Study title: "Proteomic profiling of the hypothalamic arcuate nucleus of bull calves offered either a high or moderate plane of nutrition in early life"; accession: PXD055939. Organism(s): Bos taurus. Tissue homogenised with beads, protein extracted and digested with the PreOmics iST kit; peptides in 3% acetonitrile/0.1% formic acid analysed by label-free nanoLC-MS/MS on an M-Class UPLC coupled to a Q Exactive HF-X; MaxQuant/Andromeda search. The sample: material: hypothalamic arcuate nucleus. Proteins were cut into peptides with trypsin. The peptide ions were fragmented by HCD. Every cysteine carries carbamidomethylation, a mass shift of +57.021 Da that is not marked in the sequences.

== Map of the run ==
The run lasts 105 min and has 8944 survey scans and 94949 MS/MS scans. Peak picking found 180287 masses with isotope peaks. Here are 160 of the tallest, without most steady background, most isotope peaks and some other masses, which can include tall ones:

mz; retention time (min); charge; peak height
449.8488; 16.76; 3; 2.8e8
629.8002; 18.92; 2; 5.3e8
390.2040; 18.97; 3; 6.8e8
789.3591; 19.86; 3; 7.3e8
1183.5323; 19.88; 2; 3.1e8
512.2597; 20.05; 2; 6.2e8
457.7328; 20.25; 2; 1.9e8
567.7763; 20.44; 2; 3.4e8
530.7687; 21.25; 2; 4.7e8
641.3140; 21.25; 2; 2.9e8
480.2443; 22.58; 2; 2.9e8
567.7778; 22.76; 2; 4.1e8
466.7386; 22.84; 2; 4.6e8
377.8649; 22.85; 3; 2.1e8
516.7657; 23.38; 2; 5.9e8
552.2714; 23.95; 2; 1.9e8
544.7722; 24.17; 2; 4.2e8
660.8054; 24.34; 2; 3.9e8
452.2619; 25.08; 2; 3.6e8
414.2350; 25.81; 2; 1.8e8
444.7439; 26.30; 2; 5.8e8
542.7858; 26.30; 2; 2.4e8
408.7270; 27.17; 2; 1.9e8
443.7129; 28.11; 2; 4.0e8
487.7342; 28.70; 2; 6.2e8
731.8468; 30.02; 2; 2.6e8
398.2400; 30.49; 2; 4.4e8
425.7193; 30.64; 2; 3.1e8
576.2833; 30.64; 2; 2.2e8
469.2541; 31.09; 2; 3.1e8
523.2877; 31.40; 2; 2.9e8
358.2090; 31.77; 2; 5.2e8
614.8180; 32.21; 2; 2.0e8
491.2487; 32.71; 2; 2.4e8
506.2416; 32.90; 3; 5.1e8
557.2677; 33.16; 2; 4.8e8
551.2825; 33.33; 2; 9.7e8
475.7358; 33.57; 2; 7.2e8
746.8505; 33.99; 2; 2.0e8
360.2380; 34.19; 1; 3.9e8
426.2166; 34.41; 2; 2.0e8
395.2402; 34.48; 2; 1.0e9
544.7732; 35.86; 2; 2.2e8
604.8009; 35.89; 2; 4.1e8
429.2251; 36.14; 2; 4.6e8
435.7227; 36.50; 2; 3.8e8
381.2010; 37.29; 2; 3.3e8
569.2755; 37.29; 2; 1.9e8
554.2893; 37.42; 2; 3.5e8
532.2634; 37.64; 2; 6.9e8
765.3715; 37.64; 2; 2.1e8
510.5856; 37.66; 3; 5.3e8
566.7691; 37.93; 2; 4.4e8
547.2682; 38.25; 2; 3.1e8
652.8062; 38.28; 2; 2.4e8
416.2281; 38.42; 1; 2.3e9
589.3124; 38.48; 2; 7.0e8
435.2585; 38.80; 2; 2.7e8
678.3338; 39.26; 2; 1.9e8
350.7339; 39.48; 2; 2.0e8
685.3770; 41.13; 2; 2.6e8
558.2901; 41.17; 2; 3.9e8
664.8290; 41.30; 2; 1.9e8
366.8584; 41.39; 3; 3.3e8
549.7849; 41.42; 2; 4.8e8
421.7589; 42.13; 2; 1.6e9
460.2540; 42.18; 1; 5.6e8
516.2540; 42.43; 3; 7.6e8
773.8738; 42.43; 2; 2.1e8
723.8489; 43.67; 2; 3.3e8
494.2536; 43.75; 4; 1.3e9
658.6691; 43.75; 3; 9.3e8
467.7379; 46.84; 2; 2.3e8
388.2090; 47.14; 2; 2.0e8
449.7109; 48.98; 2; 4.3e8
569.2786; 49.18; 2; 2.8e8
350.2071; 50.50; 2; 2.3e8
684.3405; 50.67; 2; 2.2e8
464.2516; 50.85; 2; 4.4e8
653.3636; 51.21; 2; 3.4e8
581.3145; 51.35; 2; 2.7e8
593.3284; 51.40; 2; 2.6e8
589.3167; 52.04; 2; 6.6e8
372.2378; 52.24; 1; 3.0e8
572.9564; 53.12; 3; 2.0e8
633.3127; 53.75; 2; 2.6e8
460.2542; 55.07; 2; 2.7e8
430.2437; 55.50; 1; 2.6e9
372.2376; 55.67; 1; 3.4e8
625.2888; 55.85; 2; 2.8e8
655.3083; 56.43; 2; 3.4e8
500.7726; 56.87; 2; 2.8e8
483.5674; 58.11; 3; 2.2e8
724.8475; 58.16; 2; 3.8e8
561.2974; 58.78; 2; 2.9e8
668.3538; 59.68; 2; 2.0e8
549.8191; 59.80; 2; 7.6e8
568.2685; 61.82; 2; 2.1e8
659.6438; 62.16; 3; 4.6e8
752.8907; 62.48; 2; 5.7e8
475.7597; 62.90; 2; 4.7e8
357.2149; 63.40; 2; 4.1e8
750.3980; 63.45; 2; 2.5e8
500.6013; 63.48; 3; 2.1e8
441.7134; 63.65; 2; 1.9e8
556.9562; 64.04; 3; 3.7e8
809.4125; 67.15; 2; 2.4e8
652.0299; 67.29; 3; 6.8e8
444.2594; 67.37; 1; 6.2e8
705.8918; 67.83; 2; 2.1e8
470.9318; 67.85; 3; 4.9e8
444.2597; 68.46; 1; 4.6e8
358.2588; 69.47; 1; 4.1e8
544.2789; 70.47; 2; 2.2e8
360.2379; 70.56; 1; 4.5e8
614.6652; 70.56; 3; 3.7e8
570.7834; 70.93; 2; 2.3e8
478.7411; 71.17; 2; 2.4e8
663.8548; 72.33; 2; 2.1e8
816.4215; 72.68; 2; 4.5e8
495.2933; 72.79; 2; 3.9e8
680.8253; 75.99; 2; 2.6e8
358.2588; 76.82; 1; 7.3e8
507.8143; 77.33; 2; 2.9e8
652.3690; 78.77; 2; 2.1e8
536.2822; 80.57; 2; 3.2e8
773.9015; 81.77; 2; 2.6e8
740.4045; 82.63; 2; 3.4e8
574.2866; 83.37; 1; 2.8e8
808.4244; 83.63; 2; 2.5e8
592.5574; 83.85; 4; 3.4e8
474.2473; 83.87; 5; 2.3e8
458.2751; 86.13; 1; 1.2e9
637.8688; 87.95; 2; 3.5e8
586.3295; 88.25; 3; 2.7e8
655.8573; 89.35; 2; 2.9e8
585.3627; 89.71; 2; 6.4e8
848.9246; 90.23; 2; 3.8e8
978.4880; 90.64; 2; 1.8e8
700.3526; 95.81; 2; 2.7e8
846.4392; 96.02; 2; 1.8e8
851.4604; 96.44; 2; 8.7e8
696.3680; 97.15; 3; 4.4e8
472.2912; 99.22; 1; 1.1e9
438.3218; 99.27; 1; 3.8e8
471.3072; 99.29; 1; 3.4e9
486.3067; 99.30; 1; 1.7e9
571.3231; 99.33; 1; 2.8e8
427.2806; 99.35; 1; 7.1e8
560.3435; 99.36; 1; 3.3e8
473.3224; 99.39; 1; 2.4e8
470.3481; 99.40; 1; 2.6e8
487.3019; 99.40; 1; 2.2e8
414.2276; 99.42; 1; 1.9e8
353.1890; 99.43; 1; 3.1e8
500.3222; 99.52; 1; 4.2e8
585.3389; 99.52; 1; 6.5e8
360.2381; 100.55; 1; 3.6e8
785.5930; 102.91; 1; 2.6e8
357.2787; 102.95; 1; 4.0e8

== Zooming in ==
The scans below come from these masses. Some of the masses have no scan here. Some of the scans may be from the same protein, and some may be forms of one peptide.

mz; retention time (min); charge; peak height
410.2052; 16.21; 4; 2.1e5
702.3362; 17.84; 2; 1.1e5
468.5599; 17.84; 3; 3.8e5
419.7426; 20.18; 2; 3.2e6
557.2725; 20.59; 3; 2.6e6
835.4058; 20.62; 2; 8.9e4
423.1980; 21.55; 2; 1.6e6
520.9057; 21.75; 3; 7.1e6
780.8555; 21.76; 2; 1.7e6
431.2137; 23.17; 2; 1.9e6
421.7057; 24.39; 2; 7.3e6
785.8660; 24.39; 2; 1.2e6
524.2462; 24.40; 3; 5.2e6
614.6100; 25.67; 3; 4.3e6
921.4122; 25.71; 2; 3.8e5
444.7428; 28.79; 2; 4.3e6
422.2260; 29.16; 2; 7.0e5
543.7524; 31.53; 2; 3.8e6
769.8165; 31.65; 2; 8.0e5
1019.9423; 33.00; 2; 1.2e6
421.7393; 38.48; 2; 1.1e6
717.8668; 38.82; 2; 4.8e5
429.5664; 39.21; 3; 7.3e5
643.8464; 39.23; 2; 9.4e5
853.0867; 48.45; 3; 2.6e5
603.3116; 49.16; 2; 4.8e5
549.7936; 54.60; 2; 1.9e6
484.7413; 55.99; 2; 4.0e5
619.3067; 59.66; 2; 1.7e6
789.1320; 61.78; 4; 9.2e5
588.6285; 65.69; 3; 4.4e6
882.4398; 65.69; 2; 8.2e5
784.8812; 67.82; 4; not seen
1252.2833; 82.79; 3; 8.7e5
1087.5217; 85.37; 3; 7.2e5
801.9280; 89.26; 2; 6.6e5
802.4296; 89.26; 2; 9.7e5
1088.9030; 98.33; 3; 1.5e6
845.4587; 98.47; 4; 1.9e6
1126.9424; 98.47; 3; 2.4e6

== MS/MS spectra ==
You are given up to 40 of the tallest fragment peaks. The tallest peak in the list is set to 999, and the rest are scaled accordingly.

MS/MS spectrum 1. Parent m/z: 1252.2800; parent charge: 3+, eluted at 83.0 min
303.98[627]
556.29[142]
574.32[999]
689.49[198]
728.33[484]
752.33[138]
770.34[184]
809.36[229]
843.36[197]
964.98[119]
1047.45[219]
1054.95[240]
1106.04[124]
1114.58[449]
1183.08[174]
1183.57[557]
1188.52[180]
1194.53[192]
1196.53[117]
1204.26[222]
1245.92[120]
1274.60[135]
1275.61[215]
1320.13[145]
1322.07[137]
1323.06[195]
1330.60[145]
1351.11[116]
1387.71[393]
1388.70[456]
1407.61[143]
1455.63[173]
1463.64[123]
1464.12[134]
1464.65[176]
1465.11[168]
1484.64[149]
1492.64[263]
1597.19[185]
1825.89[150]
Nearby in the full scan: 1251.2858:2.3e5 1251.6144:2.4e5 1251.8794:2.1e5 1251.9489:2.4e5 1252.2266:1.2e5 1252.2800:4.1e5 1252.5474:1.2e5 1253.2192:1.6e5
Peptide candidates:
* AAPPRFPTGTYDLPGPEGPGPFEASQPADSAVPATASK as its M+3 isotope (confidence 35%)
* AAPPRFPTGTYDLPGPEGPGPFEASQ[+0.9840]PADSAVPATASK as its M+2 isotope (confidence 25%)
The extra dalton could be deamidation or an isotope peak.
Assigned peaks, taking the likeliest candidate: 574.32 (y6); 1106.04 (y23^2); 1114.58 (y12); 1183.08 (y25^2); 1274.60 (b12); 1275.61 (b12 13C); 1387.71 (b13)

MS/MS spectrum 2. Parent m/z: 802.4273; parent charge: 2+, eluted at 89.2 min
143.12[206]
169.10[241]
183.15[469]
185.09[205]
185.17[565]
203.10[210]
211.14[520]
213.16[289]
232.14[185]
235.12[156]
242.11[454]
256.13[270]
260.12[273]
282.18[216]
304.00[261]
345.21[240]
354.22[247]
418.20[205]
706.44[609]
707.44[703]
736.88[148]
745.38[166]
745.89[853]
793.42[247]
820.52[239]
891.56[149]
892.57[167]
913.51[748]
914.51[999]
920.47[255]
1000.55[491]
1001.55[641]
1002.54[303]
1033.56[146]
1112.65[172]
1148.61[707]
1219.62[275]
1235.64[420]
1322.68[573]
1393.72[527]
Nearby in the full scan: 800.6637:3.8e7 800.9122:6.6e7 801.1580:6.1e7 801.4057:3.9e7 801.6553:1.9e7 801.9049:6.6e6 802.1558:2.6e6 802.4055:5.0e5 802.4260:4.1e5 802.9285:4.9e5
Peptide candidates:
* LPASSFSPTALLGEGR as its M+1 isotope (confidence 90%)
Assigned peaks: 183.15 (a2); 211.14 (b2); 232.14 (y2); 256.13 (int. PAS); 282.18 (b3); 418.20 (y4); 736.88 (y15-NH3^2); 745.38 (y15^2); 793.42 (precursor-NH3^2); 913.51 (y9); 914.51 (y9 13C); 1000.55 (y10); 1001.55 (y10 13C)

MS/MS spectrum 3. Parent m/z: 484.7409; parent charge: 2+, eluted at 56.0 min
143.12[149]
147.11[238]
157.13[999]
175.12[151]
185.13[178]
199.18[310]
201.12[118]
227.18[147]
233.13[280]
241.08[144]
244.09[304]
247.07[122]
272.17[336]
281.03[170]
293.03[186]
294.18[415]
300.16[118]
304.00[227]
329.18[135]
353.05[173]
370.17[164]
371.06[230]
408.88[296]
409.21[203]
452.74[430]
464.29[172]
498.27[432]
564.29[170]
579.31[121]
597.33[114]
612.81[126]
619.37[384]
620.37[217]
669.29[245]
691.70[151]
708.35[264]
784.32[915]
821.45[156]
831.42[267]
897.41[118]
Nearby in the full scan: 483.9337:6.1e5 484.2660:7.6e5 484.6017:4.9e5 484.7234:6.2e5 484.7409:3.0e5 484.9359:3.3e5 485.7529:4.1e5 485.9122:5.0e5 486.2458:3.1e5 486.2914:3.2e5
Peptide candidates:
* M[+15.9949]LEDLGFK (confidence 99%)
Assigned peaks: 147.11 (y1); 233.13 (a2); 294.18 (y2); 452.74 (precursor-CH4SO^2); 464.29 (y4); 579.31 (y5); 708.35 (y6); 821.45 (y7)

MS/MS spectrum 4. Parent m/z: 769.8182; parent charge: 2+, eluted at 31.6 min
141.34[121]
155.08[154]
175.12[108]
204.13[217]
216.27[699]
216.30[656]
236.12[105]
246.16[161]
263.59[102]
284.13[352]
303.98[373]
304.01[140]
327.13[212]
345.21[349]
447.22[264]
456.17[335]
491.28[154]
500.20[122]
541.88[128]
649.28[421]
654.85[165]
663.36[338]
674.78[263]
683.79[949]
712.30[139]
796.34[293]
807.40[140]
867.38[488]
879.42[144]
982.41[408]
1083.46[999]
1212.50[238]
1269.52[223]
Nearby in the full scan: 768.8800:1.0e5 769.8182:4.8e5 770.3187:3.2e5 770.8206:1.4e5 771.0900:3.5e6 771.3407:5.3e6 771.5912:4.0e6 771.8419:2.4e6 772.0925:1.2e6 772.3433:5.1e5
Peptide candidates:
* DGPGETDAFSN[+0.9840]NEGK (confidence 95%)
Assigned peaks: 155.08 (int. GP); 204.13 (y2); 284.13 (int. PGE); 327.13 (b4); 447.22 (y4); 456.17 (b5); 500.20 (int. PGETD); 649.28 (y6); 674.78 (y13-H2O^2); 683.79 (y13^2); 712.30 (y14^2); 796.34 (y7); 867.38 (y8); 982.41 (y9); 1083.46 (y10); 1212.50 (y11); 1269.52 (y12)

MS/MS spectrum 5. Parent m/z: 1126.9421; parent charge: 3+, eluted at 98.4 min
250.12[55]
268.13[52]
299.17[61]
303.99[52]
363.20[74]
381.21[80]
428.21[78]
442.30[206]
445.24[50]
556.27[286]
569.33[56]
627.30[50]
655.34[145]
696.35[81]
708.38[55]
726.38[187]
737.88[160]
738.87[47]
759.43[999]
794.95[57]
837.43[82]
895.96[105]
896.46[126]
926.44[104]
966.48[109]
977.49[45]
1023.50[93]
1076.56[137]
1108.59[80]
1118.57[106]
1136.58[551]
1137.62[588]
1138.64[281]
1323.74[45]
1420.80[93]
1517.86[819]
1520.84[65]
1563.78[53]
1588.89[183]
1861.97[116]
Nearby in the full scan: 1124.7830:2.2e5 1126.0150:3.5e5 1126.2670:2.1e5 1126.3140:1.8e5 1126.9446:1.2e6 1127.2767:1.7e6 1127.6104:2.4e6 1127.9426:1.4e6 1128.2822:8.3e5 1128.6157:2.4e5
Peptide candidates:
* PLPLDTAEEGLPSTAAQVAPPSVPGLEAEVPVVK (confidence 90%)
Assigned peaks: 299.17 (int. AQV); 381.21 (int. PPSV); 428.21 (int. PSTAA); 442.30 (y4); 556.27 (int. PSTAAQ); 569.33 (y11^2); 627.30 (int. PLDTAE); 708.38 (b7); 759.43 (y15^2); 794.95 (y16^2); 837.43 (b8); 966.48 (b9); 1023.50 (b10); 1108.59 (a11); 1118.57 (b11-H2O); 1136.58 (b11); 1323.74 (y13); 1420.80 (y14); 1517.86 (y15); 1563.78 (b16); 1588.89 (y16); 1861.97 (b19)

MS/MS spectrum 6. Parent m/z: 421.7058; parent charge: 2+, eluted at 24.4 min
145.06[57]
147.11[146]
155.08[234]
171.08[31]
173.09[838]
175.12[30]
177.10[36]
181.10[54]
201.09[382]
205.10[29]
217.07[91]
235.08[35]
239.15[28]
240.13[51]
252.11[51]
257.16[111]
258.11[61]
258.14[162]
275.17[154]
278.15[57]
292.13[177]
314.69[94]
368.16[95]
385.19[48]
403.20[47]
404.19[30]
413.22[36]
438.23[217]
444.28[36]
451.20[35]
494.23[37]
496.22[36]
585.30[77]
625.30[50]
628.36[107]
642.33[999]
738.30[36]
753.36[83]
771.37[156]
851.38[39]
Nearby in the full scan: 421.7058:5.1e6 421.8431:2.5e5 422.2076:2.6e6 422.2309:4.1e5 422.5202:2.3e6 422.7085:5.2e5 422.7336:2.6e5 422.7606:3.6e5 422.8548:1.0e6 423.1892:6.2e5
Peptide candidates:
* AEGFYQK (confidence 99%)
Assigned peaks: 147.11 (y1); 173.09 (a2); 177.10 (int. GF-CO); 201.09 (b2); 205.10 (int. GF); 257.16 (y2-H2O); 258.11 (b3); 258.14 (y2-NH3); 275.17 (y2); 292.13 (int. YQ); 368.16 (int. GFY); 438.23 (y3); 496.22 (int. GFYQ); 585.30 (y4); 625.30 (y5-NH3); 642.33 (y5); 753.36 (y6-H2O); 771.37 (y6)

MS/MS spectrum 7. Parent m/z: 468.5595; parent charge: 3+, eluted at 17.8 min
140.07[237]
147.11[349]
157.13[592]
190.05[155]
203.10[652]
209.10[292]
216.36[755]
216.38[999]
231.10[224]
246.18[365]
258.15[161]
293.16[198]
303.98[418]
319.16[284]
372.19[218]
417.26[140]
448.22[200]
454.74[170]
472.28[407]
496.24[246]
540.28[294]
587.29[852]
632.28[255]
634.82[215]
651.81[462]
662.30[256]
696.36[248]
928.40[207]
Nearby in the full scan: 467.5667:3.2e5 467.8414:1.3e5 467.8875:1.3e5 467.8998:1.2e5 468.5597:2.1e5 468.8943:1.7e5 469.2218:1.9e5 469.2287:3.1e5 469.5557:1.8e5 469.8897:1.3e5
Peptide candidates:
* TEAREESEPEVK (confidence 90%)
Assigned peaks: 147.11 (y1); 203.10 (a2); 231.10 (b2); 246.18 (y2); 472.28 (y4); 587.29 (y10^2); 651.81 (y11^2)

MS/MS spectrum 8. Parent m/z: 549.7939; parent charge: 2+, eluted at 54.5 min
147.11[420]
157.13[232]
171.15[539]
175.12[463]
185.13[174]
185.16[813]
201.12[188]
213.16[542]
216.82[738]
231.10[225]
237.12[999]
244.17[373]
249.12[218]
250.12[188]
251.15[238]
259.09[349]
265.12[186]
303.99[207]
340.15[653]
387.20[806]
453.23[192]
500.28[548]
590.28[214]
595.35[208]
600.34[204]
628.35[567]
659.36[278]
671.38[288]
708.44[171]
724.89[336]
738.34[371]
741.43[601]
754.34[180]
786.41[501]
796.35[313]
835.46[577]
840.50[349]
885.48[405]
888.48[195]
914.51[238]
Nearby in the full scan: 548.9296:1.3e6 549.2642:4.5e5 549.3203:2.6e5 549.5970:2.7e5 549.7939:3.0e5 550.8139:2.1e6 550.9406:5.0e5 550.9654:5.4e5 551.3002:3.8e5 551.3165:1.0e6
Peptide candidates:
* EEVLQIPDR (confidence 99%)
Assigned peaks: 175.12 (y1); 231.10 (a2); 259.09 (b2); 340.15 (b3-H2O); 387.20 (y3); 453.23 (b4-H2O); 500.28 (y4); 628.35 (y5); 741.43 (y6); 840.50 (y7)

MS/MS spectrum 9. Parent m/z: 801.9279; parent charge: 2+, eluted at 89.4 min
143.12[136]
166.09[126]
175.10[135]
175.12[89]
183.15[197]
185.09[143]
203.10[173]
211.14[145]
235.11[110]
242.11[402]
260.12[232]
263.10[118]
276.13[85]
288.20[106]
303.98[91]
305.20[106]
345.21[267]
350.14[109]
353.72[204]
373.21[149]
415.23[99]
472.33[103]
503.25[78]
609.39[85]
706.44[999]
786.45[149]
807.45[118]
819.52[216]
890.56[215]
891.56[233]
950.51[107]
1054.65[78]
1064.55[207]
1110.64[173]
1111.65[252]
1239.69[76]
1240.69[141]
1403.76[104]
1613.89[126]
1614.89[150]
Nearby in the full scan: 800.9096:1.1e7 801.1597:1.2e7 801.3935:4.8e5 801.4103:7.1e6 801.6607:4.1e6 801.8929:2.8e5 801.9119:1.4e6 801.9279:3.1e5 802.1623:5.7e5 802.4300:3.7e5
Peptide candidates:
* LPASSFSPTALLGEGR (confidence 60%)
Assigned peaks: 175.12 (y1); 183.15 (a2); 211.14 (b2)
Probably mixed in: TTGIVM[+15.9949]DSGDGVTHTVPIYEGYALPHAILR (4+, m/z 800.66): 203.10 (b2); 260.12 (b3); 288.20 (y2); 373.21 (b4); 609.39 (y5); 706.44 (y6); 819.52 (y7); 890.56 (y8); 1110.64 (y10); 1239.69 (y11)

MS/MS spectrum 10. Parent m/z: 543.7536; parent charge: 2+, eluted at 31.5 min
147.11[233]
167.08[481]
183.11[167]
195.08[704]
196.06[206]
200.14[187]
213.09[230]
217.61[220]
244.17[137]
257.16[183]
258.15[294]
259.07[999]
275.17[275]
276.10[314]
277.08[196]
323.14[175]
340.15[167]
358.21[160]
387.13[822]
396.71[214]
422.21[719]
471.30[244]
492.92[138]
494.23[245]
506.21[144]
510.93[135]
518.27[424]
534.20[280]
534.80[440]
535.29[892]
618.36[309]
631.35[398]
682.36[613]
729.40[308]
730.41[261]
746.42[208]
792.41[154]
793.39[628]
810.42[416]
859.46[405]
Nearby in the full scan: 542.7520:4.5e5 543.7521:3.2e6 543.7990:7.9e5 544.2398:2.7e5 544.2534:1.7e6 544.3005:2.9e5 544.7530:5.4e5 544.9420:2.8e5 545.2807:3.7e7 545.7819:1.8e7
Peptide candidates:
* EM[+15.9949]QFLM[+15.9949]QK (confidence 99%)
Assigned peaks: 147.11 (y1); 213.09 (b2-CH4SO); 257.16 (y2-H2O); 258.15 (y2-NH3); 259.07 (b2-H2O); 275.17 (y2); 276.10 (int. M[+15.9949]Q); 277.08 (b2); 358.21 (y3-CH4SO); 387.13 (b3-H2O); 422.21 (y3); 471.30 (y4-CH4SO); 518.27 (y4-NH3); 534.20 (b4-H2O); 535.29 (y4); 618.36 (y5-CH4SO); 682.36 (y5); 746.42 (y6-CH4SO); 793.39 (y6-NH3); 810.42 (y6)

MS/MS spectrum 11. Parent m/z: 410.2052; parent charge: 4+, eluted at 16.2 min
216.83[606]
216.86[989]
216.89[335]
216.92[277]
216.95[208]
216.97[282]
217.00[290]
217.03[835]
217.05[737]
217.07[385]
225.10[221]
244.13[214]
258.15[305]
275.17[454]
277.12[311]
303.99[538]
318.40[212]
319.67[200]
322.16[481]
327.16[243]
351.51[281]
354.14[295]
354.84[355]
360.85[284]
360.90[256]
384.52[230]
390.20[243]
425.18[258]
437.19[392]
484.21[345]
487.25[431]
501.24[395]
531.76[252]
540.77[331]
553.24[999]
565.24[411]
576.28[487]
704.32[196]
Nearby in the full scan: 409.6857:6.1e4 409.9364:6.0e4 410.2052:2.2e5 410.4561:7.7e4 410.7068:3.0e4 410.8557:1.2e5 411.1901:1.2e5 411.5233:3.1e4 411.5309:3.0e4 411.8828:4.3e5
Peptide candidates:
* DRGLEHRDTAPDQK (confidence 90%)
Assigned peaks: 244.13 (y4^2); 258.15 (y2-NH3); 275.17 (y2); 327.16 (b8^3); 360.85 (b9^3); 384.52 (b10^3); 390.20 (y3); 487.25 (y4); 531.76 (b9-H2O^2); 540.77 (b9^2); 576.28 (b10^2)
Probably mixed in: SHEAQIQDM[+15.9949]R (3+, m/z 410.86): 225.10 (b2); 322.16 (y2); 354.14 (b3); 425.18 (b4); 553.24 (b5); 565.24 (y4)

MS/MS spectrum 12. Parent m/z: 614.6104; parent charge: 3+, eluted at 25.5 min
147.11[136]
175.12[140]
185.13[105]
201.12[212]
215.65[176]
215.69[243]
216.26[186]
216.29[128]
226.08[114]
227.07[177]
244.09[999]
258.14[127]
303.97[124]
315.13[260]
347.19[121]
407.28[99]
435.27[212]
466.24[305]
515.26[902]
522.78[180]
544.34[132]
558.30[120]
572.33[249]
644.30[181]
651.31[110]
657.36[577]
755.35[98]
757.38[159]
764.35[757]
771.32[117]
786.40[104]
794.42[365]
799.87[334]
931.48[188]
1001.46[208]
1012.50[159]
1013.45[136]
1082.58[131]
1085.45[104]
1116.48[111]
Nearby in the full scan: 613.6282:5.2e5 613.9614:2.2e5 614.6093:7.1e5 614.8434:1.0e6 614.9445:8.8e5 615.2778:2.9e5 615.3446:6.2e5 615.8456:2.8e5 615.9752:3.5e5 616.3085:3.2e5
Peptide candidates:
* DQAPEGKDEDLEPQDR (confidence 99%)
Assigned peaks: 175.12 (y1); 226.08 (b2-H2O); 227.07 (b2-NH3); 244.09 (b2); 258.14 (y4^2); 315.13 (b3); 515.26 (y4); 644.30 (y5); 651.31 (y11^2); 755.35 (y13-H2O^2); 757.38 (y6); 764.35 (y13^2); 799.87 (y14^2); 1001.46 (y8); 1085.45 (b10); 1116.48 (y9)

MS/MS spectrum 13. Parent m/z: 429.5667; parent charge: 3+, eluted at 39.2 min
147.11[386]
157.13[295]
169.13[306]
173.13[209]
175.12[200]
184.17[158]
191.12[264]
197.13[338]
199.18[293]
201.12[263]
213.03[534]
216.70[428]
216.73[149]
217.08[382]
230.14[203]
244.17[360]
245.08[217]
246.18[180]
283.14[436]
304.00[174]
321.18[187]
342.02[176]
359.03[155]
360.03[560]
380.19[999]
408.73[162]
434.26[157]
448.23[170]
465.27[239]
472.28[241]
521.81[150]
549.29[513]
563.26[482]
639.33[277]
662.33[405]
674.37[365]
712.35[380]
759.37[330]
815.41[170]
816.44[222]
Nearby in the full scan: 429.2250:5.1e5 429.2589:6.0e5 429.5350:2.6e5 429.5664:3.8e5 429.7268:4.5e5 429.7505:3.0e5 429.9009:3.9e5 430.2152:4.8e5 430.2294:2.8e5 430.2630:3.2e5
Peptide candidates:
* DELLSEKPEVK (confidence 99%)
Assigned peaks: 147.11 (y1); 217.08 (a2); 245.08 (b2); 246.18 (y2); 408.73 (y7^2); 448.23 (b8-NH3^2); 465.27 (y8^2); 472.28 (y4); 521.81 (y9^2); 815.41 (b7); 816.44 (y7)

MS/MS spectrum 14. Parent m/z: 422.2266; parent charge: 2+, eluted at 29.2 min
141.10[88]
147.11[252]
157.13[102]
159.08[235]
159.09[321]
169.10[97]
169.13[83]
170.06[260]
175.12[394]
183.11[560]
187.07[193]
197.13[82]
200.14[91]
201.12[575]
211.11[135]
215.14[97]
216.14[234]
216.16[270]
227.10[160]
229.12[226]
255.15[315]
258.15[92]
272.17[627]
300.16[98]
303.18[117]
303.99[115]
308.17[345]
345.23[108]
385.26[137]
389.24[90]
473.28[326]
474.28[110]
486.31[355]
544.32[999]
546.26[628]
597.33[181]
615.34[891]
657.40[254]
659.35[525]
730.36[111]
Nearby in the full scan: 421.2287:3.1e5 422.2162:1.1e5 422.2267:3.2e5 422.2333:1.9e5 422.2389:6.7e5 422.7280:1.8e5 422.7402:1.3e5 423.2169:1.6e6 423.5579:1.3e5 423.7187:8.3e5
Peptide candidates:
* LDPELEK (confidence 80%)
* IDPELEK (confidence 15%)
I/L variants: identical fragment masses.
Assigned peaks, taking the likeliest candidate: 147.11 (y1); 201.12 (a2); 211.11 (b2-H2O); 229.12 (b2); 258.15 (y2-H2O); 308.17 (y5^2); 389.24 (y3); 597.33 (y5-H2O); 615.34 (y5); 730.36 (y6)

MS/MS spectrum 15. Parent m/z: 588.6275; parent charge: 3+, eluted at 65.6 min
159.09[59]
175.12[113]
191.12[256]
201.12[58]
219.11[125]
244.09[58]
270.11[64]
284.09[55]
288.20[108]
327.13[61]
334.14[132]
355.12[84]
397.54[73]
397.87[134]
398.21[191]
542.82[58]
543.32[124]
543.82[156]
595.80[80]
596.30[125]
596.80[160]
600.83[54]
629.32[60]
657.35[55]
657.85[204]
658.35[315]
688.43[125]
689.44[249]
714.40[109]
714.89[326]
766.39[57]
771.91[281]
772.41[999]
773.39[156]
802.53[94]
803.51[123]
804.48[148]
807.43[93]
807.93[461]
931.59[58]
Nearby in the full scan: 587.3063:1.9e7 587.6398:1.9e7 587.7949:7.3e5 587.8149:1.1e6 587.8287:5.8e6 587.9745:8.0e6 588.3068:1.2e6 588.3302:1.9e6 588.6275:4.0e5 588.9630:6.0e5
Peptide candidates:
* LHTDLWPQGSPEDIR (confidence 90%)
Assigned peaks: 159.09 (W immonium); 175.12 (y1); 288.20 (y2); 629.32 (y5); 766.39 (b6)

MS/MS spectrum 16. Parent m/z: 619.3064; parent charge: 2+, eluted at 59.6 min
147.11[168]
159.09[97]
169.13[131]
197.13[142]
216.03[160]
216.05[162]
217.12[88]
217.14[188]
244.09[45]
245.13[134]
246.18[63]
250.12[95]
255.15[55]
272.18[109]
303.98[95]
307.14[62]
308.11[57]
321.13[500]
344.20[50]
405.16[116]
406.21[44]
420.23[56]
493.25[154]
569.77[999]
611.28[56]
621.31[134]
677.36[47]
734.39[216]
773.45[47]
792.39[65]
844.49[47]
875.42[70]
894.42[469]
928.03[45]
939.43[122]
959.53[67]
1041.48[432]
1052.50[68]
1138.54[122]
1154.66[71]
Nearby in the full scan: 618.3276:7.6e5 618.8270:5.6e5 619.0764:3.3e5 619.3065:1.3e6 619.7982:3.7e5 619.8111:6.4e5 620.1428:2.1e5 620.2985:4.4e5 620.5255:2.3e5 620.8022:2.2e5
Peptide candidates:
* VPFCLQSCVK (confidence 99%)
Assigned peaks: 147.11 (y1); 169.13 (a2); 197.13 (b2); 245.13 (int. PF); 246.18 (y2); 308.11 (int. FC); 344.20 (b3); 405.16 (int. PFC); 406.21 (y3); 493.25 (y4); 569.77 (y9^2); 621.31 (y5); 734.39 (y6); 894.42 (y7); 1041.48 (y8); 1138.54 (y9)

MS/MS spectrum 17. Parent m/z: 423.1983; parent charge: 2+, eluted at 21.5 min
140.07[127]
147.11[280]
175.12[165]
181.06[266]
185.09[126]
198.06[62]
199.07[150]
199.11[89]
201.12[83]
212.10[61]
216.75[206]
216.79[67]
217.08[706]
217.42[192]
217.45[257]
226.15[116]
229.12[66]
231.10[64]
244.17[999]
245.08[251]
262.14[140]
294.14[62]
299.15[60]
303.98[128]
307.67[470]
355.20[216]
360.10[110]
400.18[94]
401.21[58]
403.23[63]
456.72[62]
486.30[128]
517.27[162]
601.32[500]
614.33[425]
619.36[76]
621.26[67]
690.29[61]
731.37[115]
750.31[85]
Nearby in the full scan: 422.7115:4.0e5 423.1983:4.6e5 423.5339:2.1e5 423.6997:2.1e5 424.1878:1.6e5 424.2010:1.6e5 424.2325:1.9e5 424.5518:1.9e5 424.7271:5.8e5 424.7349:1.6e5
Peptide candidates:
* DEDLEPK (confidence 98%)
Assigned peaks: 147.11 (y1); 201.12 (int. DL-CO); 217.08 (a2); 226.15 (y2-H2O); 229.12 (int. DL); 244.17 (y2); 245.08 (b2); 355.20 (y3-H2O); 360.10 (b3); 486.30 (y4); 601.32 (y5)

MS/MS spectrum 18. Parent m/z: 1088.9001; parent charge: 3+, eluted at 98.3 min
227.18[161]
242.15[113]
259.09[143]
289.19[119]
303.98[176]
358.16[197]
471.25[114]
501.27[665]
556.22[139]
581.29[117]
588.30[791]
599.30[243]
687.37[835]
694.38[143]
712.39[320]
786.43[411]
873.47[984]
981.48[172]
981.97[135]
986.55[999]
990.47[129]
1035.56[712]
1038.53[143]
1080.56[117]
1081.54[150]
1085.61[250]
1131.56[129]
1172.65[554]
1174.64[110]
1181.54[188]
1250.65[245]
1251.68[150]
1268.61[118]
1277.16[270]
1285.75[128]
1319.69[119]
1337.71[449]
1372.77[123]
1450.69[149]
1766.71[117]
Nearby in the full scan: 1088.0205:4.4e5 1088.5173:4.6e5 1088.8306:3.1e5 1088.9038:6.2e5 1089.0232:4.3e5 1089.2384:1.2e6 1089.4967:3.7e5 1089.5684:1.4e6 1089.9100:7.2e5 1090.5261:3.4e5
Peptide candidates:
* EEVLQIPDRGLSPEEAESLSVLSVVSPDAAK (confidence 99%)
Assigned peaks: 242.15 (int. LQ); 259.09 (b2); 289.19 (y3); 358.16 (b3); 471.25 (b4); 501.27 (y5); 556.22 (int. PEEAE); 581.29 (b5-H2O); 588.30 (y6); 599.30 (b5); 687.37 (y7); 694.38 (b6-H2O); 712.39 (b6); 786.43 (y8); 873.47 (y9); 981.48 (b18-H2O^2); 981.97 (b18-NH3^2); 986.55 (y10); 990.47 (b18^2); 1080.56 (b9); 1081.54 (b20-H2O^2); 1085.61 (y11); 1131.56 (b21-NH3^2); 1172.65 (y12); 1277.16 (y25^2); 1285.75 (y13); 1319.69 (b12-H2O); 1337.71 (b12); 1372.77 (y14)

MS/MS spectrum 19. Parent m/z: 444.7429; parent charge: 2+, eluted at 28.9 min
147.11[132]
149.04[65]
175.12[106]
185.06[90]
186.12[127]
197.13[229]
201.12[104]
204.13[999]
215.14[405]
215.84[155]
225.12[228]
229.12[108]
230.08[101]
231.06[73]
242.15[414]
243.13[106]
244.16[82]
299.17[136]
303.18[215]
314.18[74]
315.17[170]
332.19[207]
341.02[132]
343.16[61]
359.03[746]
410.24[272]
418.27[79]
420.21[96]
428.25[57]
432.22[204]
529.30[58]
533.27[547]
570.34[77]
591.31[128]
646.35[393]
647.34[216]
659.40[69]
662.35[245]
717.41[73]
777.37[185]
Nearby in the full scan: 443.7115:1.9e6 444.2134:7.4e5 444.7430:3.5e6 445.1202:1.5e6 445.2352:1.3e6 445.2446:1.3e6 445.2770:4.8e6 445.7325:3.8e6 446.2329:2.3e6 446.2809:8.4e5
Peptide candidates:
* ELLTEQR (confidence 95%)
Assigned peaks: 175.12 (y1); 215.14 (a2); 225.12 (b2-H2O); 243.13 (b2); 303.18 (y2); 315.17 (y5-NH3^2); 432.22 (y3); 533.27 (y4); 646.35 (y5)

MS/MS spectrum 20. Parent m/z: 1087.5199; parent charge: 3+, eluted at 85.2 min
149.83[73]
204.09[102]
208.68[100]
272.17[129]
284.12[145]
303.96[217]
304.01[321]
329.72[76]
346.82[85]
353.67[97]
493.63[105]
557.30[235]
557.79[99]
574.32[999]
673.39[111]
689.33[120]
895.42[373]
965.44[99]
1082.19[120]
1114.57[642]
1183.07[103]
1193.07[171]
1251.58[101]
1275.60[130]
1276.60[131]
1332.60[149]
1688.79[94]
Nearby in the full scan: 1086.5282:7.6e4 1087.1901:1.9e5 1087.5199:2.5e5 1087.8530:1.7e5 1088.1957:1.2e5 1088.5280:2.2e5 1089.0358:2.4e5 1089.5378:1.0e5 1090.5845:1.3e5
Peptide candidates:
* FPTGTYDLPGPEGPGPFEASQPADSAVPATASK as its M+1 isotope (confidence 60%)
Assigned peaks: 284.12 (int. GPE); 557.30 (y6-NH3); 557.79 (y12^2); 574.32 (y6); 673.39 (y7); 895.42 (b8); 1114.57 (y12); 1183.07 (y25^2); 1275.60 (b12); 1276.60 (b12 13C); 1332.60 (b13)

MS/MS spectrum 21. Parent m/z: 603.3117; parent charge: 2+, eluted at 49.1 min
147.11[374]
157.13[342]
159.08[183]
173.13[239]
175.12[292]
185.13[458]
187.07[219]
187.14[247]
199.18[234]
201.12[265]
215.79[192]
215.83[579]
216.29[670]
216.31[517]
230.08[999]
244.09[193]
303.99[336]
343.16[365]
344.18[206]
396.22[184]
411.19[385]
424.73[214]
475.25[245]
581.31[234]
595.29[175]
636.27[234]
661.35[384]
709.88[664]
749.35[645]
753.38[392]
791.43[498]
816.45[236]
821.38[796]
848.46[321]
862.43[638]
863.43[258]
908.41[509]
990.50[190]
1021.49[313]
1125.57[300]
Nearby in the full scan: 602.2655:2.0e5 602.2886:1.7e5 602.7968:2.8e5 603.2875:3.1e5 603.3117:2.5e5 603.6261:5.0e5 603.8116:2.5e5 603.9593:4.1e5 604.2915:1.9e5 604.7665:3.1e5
Peptide candidates:
* ALLSPEEYQR (confidence 99%)
Assigned peaks: 157.13 (a2); 175.12 (y1); 185.13 (b2); 411.19 (y6^2); 595.29 (y4); 821.38 (y6); 908.41 (y7); 1021.49 (y8)
Probably mixed in: DNILIECEAK (2+, m/z 602.80): 147.11 (y1); 230.08 (b2); 343.16 (b3); 636.27 (y5); 749.35 (y6); 862.43 (y7)

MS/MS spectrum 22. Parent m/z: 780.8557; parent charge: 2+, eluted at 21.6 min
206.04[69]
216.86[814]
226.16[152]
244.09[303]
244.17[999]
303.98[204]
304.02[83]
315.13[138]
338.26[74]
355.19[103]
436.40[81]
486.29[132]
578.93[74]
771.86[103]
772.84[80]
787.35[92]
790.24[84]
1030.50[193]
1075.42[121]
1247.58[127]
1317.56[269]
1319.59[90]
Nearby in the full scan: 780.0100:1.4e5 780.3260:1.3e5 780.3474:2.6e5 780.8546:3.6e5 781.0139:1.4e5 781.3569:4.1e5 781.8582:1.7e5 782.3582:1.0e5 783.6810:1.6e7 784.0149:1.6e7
Compared with scan 17, the neutral mass is about 715.31 Da heavier. Recurring here: scan 17's y2 and y4. Shifted by that mass: scan 17's b3 to 1075.42 (b10 here).
Peptide candidates:
* DQASEGKDEDLEPK (confidence 90%)
Assigned peaks: 226.16 (y2-H2O); 244.09 (b2); 244.17 (y2); 315.13 (b3); 355.19 (y3-H2O); 486.29 (y4); 771.86 (precursor-H2O^2); 1030.50 (y9); 1075.42 (b10)

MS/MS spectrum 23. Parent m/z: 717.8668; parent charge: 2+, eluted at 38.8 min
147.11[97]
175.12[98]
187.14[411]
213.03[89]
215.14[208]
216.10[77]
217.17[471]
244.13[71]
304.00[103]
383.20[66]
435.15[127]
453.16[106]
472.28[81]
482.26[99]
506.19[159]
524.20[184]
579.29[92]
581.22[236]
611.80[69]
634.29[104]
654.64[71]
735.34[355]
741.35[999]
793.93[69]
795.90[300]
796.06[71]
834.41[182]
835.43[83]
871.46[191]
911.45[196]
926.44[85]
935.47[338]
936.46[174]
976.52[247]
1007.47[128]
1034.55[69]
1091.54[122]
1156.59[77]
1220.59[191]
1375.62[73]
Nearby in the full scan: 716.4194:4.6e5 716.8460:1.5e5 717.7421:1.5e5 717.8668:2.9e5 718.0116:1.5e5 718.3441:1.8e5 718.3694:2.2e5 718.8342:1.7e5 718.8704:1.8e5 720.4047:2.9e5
Peptide candidates:
* TIEGVTVTSQM[+15.9949]PR (confidence 99%)
Assigned peaks: 175.12 (y1); 187.14 (a2); 215.14 (b2); 383.20 (b4-H2O); 482.26 (b5-H2O); 634.29 (y5); 735.34 (y6); 834.41 (y7); 871.46 (y8-CH4SO); 935.47 (y8); 1034.55 (y9); 1091.54 (y10); 1156.59 (y11-CH4SO); 1220.59 (y11)

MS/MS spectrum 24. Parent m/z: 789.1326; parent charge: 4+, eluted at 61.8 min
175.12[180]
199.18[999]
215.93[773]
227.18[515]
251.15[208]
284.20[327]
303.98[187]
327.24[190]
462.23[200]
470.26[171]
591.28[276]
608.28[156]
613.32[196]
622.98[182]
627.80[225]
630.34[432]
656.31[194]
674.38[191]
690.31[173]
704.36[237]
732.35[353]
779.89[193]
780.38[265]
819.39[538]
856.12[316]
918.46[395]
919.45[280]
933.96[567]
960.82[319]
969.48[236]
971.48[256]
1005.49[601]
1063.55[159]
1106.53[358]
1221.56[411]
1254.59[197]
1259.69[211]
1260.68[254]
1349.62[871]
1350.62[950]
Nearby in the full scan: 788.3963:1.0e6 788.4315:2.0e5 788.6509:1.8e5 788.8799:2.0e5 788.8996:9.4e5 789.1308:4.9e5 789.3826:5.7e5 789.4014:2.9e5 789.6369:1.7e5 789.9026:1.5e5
Peptide candidates:
* LHGQYGPPM[+15.9949]FAAPGHALHPGEPALGEAEER as its M+1 isotope (confidence 60%)
* LHGQYGP[+15.9949]PMFAAPGHALHPGEPALGEAEER as its M+1 isotope (confidence 15%)
* LHGQYGPP[+15.9949]MFAAPGHALHPGEPALGEAEER as its M+1 isotope (confidence 15%)
Positional isomers that this scan does not fully resolve.
Assigned peaks, taking the likeliest candidate: 175.12 (y1); 251.15 (b2); 608.28 (b11^2); 613.32 (int. PGHALH); 622.98 (y18^3); 627.80 (y12^2); 656.31 (b6); 690.31 (y6); 779.89 (y15-NH3^2); 780.38 (b15-H2O^2); 933.96 (y18^2); 969.48 (y19^2); 971.48 (y9); 1254.59 (y12); 1350.62 (y26-NH3^2)

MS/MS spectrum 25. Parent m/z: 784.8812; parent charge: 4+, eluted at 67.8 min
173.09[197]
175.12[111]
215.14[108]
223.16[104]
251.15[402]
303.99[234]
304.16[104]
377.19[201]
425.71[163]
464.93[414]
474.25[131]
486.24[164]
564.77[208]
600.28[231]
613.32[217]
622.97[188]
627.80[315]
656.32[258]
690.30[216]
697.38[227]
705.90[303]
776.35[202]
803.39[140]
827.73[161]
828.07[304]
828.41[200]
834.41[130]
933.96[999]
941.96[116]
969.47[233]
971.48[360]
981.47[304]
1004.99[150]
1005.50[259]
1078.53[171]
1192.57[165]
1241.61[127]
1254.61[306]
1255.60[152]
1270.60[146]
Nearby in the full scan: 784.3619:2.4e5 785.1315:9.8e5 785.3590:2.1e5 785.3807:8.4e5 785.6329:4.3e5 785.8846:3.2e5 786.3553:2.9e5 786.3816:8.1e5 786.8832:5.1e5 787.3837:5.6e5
Peptide candidates:
* LHGQYGPPMFAAPGHALHPGEPALGEAEER (confidence 90%)
Assigned peaks: 175.12 (y1); 223.16 (a2); 251.15 (b2); 304.16 (y2); 377.19 (b7^2); 425.71 (b8^2); 486.24 (y9^2); 564.77 (b10^2); 600.28 (b11^2); 613.32 (int. PGHALH); 622.97 (y18^3); 627.80 (y12^2); 656.32 (b6); 690.30 (y6); 803.39 (y7); 827.73 (y24^3); 828.07 (y24^3 13C); 933.96 (y18^2); 941.96 (b18^2); 969.47 (y19^2); 971.48 (y9); 981.47 (b9); 1004.99 (y20^2); 1005.50 (y20^2 13C); 1078.53 (y21^2); 1192.57 (y23^2); 1270.60 (b12)

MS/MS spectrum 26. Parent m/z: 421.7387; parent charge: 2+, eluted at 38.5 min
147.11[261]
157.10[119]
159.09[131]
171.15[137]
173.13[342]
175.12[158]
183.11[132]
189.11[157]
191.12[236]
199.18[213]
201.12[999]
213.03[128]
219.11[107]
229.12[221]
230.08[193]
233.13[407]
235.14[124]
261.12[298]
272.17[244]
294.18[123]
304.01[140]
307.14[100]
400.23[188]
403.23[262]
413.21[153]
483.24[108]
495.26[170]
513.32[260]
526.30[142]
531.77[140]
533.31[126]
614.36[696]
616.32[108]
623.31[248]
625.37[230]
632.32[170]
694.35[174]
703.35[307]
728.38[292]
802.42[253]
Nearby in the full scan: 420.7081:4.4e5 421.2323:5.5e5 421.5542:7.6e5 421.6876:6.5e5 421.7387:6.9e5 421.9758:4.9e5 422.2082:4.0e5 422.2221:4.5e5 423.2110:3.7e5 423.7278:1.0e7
Peptide candidates:
* DLTLQPR (confidence 98%)
Assigned peaks: 175.12 (y1); 201.12 (a2); 229.12 (b2); 272.17 (y2); 400.23 (y3); 513.32 (y4); 614.36 (y5)
Probably mixed in: ISPYVAHSFNK (3+, m/z 421.55): 147.11 (y1); 495.26 (y4); 632.32 (y5); 703.35 (y6); 802.42 (y7)

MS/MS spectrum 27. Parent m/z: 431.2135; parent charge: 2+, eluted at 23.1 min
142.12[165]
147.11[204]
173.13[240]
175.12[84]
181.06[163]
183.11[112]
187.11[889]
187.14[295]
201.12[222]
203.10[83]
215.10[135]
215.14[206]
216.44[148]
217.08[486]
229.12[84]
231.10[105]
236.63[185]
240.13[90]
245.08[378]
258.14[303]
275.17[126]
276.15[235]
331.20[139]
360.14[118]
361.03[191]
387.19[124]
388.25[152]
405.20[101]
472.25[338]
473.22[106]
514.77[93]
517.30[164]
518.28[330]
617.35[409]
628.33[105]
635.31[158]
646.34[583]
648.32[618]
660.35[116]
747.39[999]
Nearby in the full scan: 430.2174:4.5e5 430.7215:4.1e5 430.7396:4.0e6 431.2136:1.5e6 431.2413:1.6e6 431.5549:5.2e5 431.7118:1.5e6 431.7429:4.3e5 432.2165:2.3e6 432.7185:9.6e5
Peptide candidates:
* DEVLEEK (confidence 99%)
Assigned peaks: 147.11 (y1); 217.08 (a2); 245.08 (b2); 258.14 (y2-H2O); 276.15 (y2); 387.19 (y3-H2O); 405.20 (y3); 518.28 (y4); 617.35 (y5)

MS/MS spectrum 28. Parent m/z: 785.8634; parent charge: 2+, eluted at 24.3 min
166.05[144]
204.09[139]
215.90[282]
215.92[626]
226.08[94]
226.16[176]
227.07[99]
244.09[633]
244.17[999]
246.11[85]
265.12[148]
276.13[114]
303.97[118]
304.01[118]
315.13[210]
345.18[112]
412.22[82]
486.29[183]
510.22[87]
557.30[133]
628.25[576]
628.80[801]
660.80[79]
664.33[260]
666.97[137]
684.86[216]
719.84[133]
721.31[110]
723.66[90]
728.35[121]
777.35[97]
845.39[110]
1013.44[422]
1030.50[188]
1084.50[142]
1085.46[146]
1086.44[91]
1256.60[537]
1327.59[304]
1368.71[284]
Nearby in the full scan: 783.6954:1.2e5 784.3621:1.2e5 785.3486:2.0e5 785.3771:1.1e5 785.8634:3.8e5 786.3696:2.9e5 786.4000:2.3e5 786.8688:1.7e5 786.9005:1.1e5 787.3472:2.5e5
Peptide candidates:
* DQAPEGKDEDLEPK (confidence 99%)
Assigned peaks: 226.08 (b2-H2O); 226.16 (y2-H2O); 227.07 (b2-NH3); 244.09 (b2); 244.17 (y2); 315.13 (b3); 412.22 (int. PEGK); 486.29 (y4); 628.80 (y11^2); 664.33 (y12^2); 719.84 (y13-NH3^2); 728.35 (y13^2); 777.35 (precursor-NH3^2); 845.39 (y7); 1030.50 (y9); 1256.60 (y11); 1327.59 (b12)

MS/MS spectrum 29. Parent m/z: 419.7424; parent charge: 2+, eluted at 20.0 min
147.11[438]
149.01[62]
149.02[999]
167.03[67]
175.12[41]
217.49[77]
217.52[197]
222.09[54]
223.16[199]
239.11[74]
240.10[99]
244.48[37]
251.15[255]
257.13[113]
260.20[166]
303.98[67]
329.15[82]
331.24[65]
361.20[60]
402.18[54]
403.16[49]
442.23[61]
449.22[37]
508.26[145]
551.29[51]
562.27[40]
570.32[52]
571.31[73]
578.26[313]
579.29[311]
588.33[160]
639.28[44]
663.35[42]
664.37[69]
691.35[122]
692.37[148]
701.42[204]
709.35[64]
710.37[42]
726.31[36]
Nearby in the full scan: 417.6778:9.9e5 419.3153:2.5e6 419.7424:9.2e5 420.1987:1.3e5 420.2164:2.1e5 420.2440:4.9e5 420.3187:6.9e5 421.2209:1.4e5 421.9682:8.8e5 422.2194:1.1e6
Peptide candidates:
* HLQEALK (confidence 99%)
Assigned peaks: 147.11 (y1); 223.16 (a2); 251.15 (b2); 260.20 (y2); 329.15 (int. QEA); 331.24 (y3); 361.20 (b3-H2O); 442.23 (int. LQEA); 508.26 (b4); 551.29 (a5); 562.27 (b5-NH3); 570.32 (y5-H2O); 571.31 (y5-NH3); 579.29 (b5); 588.33 (y5); 664.37 (a6); 692.37 (b6); 701.42 (y6)

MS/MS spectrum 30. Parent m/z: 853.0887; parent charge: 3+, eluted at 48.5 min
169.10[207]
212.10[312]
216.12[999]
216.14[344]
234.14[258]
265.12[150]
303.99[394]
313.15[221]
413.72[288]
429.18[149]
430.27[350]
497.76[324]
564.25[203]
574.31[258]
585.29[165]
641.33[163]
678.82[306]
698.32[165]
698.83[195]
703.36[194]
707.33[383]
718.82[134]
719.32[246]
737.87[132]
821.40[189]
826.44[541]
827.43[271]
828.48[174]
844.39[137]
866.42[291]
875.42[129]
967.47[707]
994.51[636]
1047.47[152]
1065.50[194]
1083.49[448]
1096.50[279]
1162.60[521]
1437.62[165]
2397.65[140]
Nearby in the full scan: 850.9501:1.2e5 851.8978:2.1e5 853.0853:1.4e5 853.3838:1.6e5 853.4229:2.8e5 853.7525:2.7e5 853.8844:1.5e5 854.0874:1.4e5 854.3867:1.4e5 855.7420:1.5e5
Peptide candidates:
* TPTPSTPGDTQPNTPAPAPPAEDGIK (confidence 60%)
Assigned peaks: 313.15 (int. PNT); 413.72 (y8^2); 497.76 (y10^2); 585.29 (b6); 737.87 (y15^2); 826.44 (y8); 994.51 (y10); 1065.50 (b11-H2O); 1083.49 (b11); 1162.60 (y12)
Probably mixed in: EYGPYETYEGSPVSK (2+, m/z 853.38): 234.14 (y2); 430.27 (y4); 574.31 (y6); 703.36 (y7); 866.42 (y8); 967.47 (y9)

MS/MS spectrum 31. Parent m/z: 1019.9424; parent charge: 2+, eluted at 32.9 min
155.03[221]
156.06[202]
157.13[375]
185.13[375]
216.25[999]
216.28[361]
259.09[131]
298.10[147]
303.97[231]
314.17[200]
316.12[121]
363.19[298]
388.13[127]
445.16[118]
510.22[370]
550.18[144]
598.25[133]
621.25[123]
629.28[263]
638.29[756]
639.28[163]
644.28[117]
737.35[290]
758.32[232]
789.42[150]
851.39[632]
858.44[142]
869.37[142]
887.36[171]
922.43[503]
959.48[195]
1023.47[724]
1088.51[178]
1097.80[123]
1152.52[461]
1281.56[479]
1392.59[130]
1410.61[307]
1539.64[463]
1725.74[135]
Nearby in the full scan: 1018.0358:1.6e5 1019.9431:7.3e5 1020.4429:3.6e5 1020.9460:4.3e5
Peptide candidates:
* ALEGEEEEETANVQM[+15.9949]SEK (confidence 99%)
Assigned peaks: 157.13 (a2); 185.13 (b2); 259.09 (int. EE); 298.10 (int. EGE-H2O); 314.17 (b3); 316.12 (int. EGE); 363.19 (y3); 445.16 (int. EGEE); 510.22 (y4); 621.25 (y5-NH3); 629.28 (b6); 638.29 (y5); 737.35 (y6); 758.32 (b7); 851.39 (y7); 858.44 (y8-CH4SO); 887.36 (b8); 922.43 (y8); 959.48 (y9-CH4SO); 1023.47 (y9); 1152.52 (y10); 1281.56 (y11); 1392.59 (y12-H2O); 1410.61 (y12); 1539.64 (y13)

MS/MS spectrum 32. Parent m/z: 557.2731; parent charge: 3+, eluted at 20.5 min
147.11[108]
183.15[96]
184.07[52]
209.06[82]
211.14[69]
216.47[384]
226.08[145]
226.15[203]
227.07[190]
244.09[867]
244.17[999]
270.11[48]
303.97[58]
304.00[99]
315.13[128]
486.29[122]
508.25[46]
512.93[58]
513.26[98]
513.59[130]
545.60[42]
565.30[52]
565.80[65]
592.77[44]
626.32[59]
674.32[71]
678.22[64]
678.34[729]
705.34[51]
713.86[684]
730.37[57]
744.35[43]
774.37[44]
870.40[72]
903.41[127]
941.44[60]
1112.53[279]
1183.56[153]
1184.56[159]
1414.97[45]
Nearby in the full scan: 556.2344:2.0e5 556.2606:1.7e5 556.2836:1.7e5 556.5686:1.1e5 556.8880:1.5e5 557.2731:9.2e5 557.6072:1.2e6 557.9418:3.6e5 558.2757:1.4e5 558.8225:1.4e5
Compared with scan 17, this peptide measures about 824.42 Da heavier. The peaks in common include scan 17's y1, y2 and y4.
Peptide candidates:
* DQAPERKDEDLEPK (confidence 99%)
Assigned peaks: 147.11 (y1); 226.08 (b2-H2O); 226.15 (y2-H2O); 227.07 (b2-NH3); 244.09 (b2); 244.17 (y2); 315.13 (b3); 486.29 (y4); 565.30 (y9^2); 565.80 (y9^2 13C); 592.77 (b10^2); 626.32 (int. PERKD); 678.34 (y11^2); 705.34 (y12-NH3^2); 713.86 (y12^2); 730.37 (y6)

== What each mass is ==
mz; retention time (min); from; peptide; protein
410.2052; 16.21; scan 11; DRGLEHRDTAPDQK; MAP1A
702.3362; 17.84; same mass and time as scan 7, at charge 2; TEAREESEPEVK; MAP1A
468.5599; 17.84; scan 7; TEAREESEPEVK; MAP1A
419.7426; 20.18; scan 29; HLQEALK; MAP1A
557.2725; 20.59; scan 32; DQAPERKDEDLEPK; MAP1A
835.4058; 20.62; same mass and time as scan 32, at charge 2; DQAPERKDEDLEPK; MAP1A
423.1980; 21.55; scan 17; DEDLEPK; MAP1A
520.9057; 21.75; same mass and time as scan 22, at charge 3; DQASEGKDEDLEPK; MAP1A
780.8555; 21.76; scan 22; DQASEGKDEDLEPK; MAP1A
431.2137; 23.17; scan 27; DEVLEEK; MAP1A
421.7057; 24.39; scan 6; AEGFYQK; MAP1A
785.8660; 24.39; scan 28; DQAPEGKDEDLEPK; MAP1A
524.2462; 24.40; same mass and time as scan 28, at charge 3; DQAPEGKDEDLEPK; MAP1A
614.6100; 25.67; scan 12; DQAPEGKDEDLEPQDR; MAP1A
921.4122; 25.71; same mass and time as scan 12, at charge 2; DQAPEGKDEDLEPQDR; MAP1A
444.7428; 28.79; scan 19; ELLTEQR; MAP1A
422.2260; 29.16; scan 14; LDPELEK (I or L uncertain); a variant or close relative of CHD4
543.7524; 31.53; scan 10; EM[+15.9949]QFLM[+15.9949]QK; MAP1A
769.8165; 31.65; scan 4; DGPGETDAFSN[+0.9840]NEGK; GLS
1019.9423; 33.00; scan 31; ALEGEEEEETANVQM[+15.9949]SEK; MAP1A
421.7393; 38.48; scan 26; DLTLQPR; RBCK1
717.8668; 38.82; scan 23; TIEGVTVTSQM[+15.9949]PR; AP3M2
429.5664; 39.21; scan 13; DELLSEKPEVK; NFIA
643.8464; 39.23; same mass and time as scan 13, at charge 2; DELLSEKPEVK; NFIA
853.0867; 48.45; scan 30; TPTPSTPGDTQPNTPAPAPPAEDGIK (uncertain); CHD4, if the peptide is right
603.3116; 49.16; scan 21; ALLSPEEYQR; RBCK1
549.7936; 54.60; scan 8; EEVLQIPDR; MAP1A
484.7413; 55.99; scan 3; M[+15.9949]LEDLGFK; RBCK1
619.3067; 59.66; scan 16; VPFCLQSCVK; GLS
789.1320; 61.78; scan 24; LHGQYGPPM[+15.9949]FAAPGHALHPGEPALGEAEER as its M+1 isotope (site uncertain); MAP1A
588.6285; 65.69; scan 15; LHTDLWPQGSPEDIR; MAP1A
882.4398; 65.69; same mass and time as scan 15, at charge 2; LHTDLWPQGSPEDIR; MAP1A
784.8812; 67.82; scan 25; LHGQYGPPMFAAPGHALHPGEPALGEAEER; MAP1A
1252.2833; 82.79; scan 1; AAPPRFPTGTYDLPGPEGPGPFEASQPADSAVPATASK as its M+3 isotope (only a guess); MAP1A, if the peptide is right
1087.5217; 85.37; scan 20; FPTGTYDLPGPEGPGPFEASQPADSAVPATASK as its M+1 isotope (uncertain); MAP1A, if the peptide is right
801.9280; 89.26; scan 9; LPASSFSPTALLGEGR (uncertain); MAP1A, if the peptide is right
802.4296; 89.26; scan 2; LPASSFSPTALLGEGR as its M+1 isotope; MAP1A
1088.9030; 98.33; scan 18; EEVLQIPDRGLSPEEAESLSVLSVVSPDAAK; MAP1A
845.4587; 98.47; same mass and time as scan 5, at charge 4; PLPLDTAEEGLPSTAAQVAPPSVPGLEAEVPVVK; MAP1A
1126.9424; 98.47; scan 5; PLPLDTAEEGLPSTAAQVAPPSVPGLEAEVPVVK; MAP1A

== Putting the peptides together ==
- Scans 2, 5, 6, 7, 8, 10, 11, 12, 15, 17, 18, 19, 22, 24, 25, 27, 28, 29, 31 and 32: 19 peptides of Microtubule associated protein 1A (MAP1A, A0A3Q1M9Z4). These scans cover residues 449-456, 778-784, 788-821, 868-879, 907-920, 1167-1214, 1366-1396, 1413-1427, 1520-1535, 1625-1631, 1660-1701, 1716-1731 and 1744-1757 of its 3122 residues. Scans 1, 9 and 20 may belong here too.
- Scans 3, 21 and 26: 3 peptides of RanBP-type and C3HC4-type zinc finger-containing protein 1 (RBCK1, A0AAA9SRJ4). These scans cover residues 151-165 and 343-352 of its 571 residues.
- Scans 4 and 16: 2 peptides of glutaminase (GLS, A0A3Q1NBH6). These scans cover residues 112-126 and 285-294 of its 674 residues.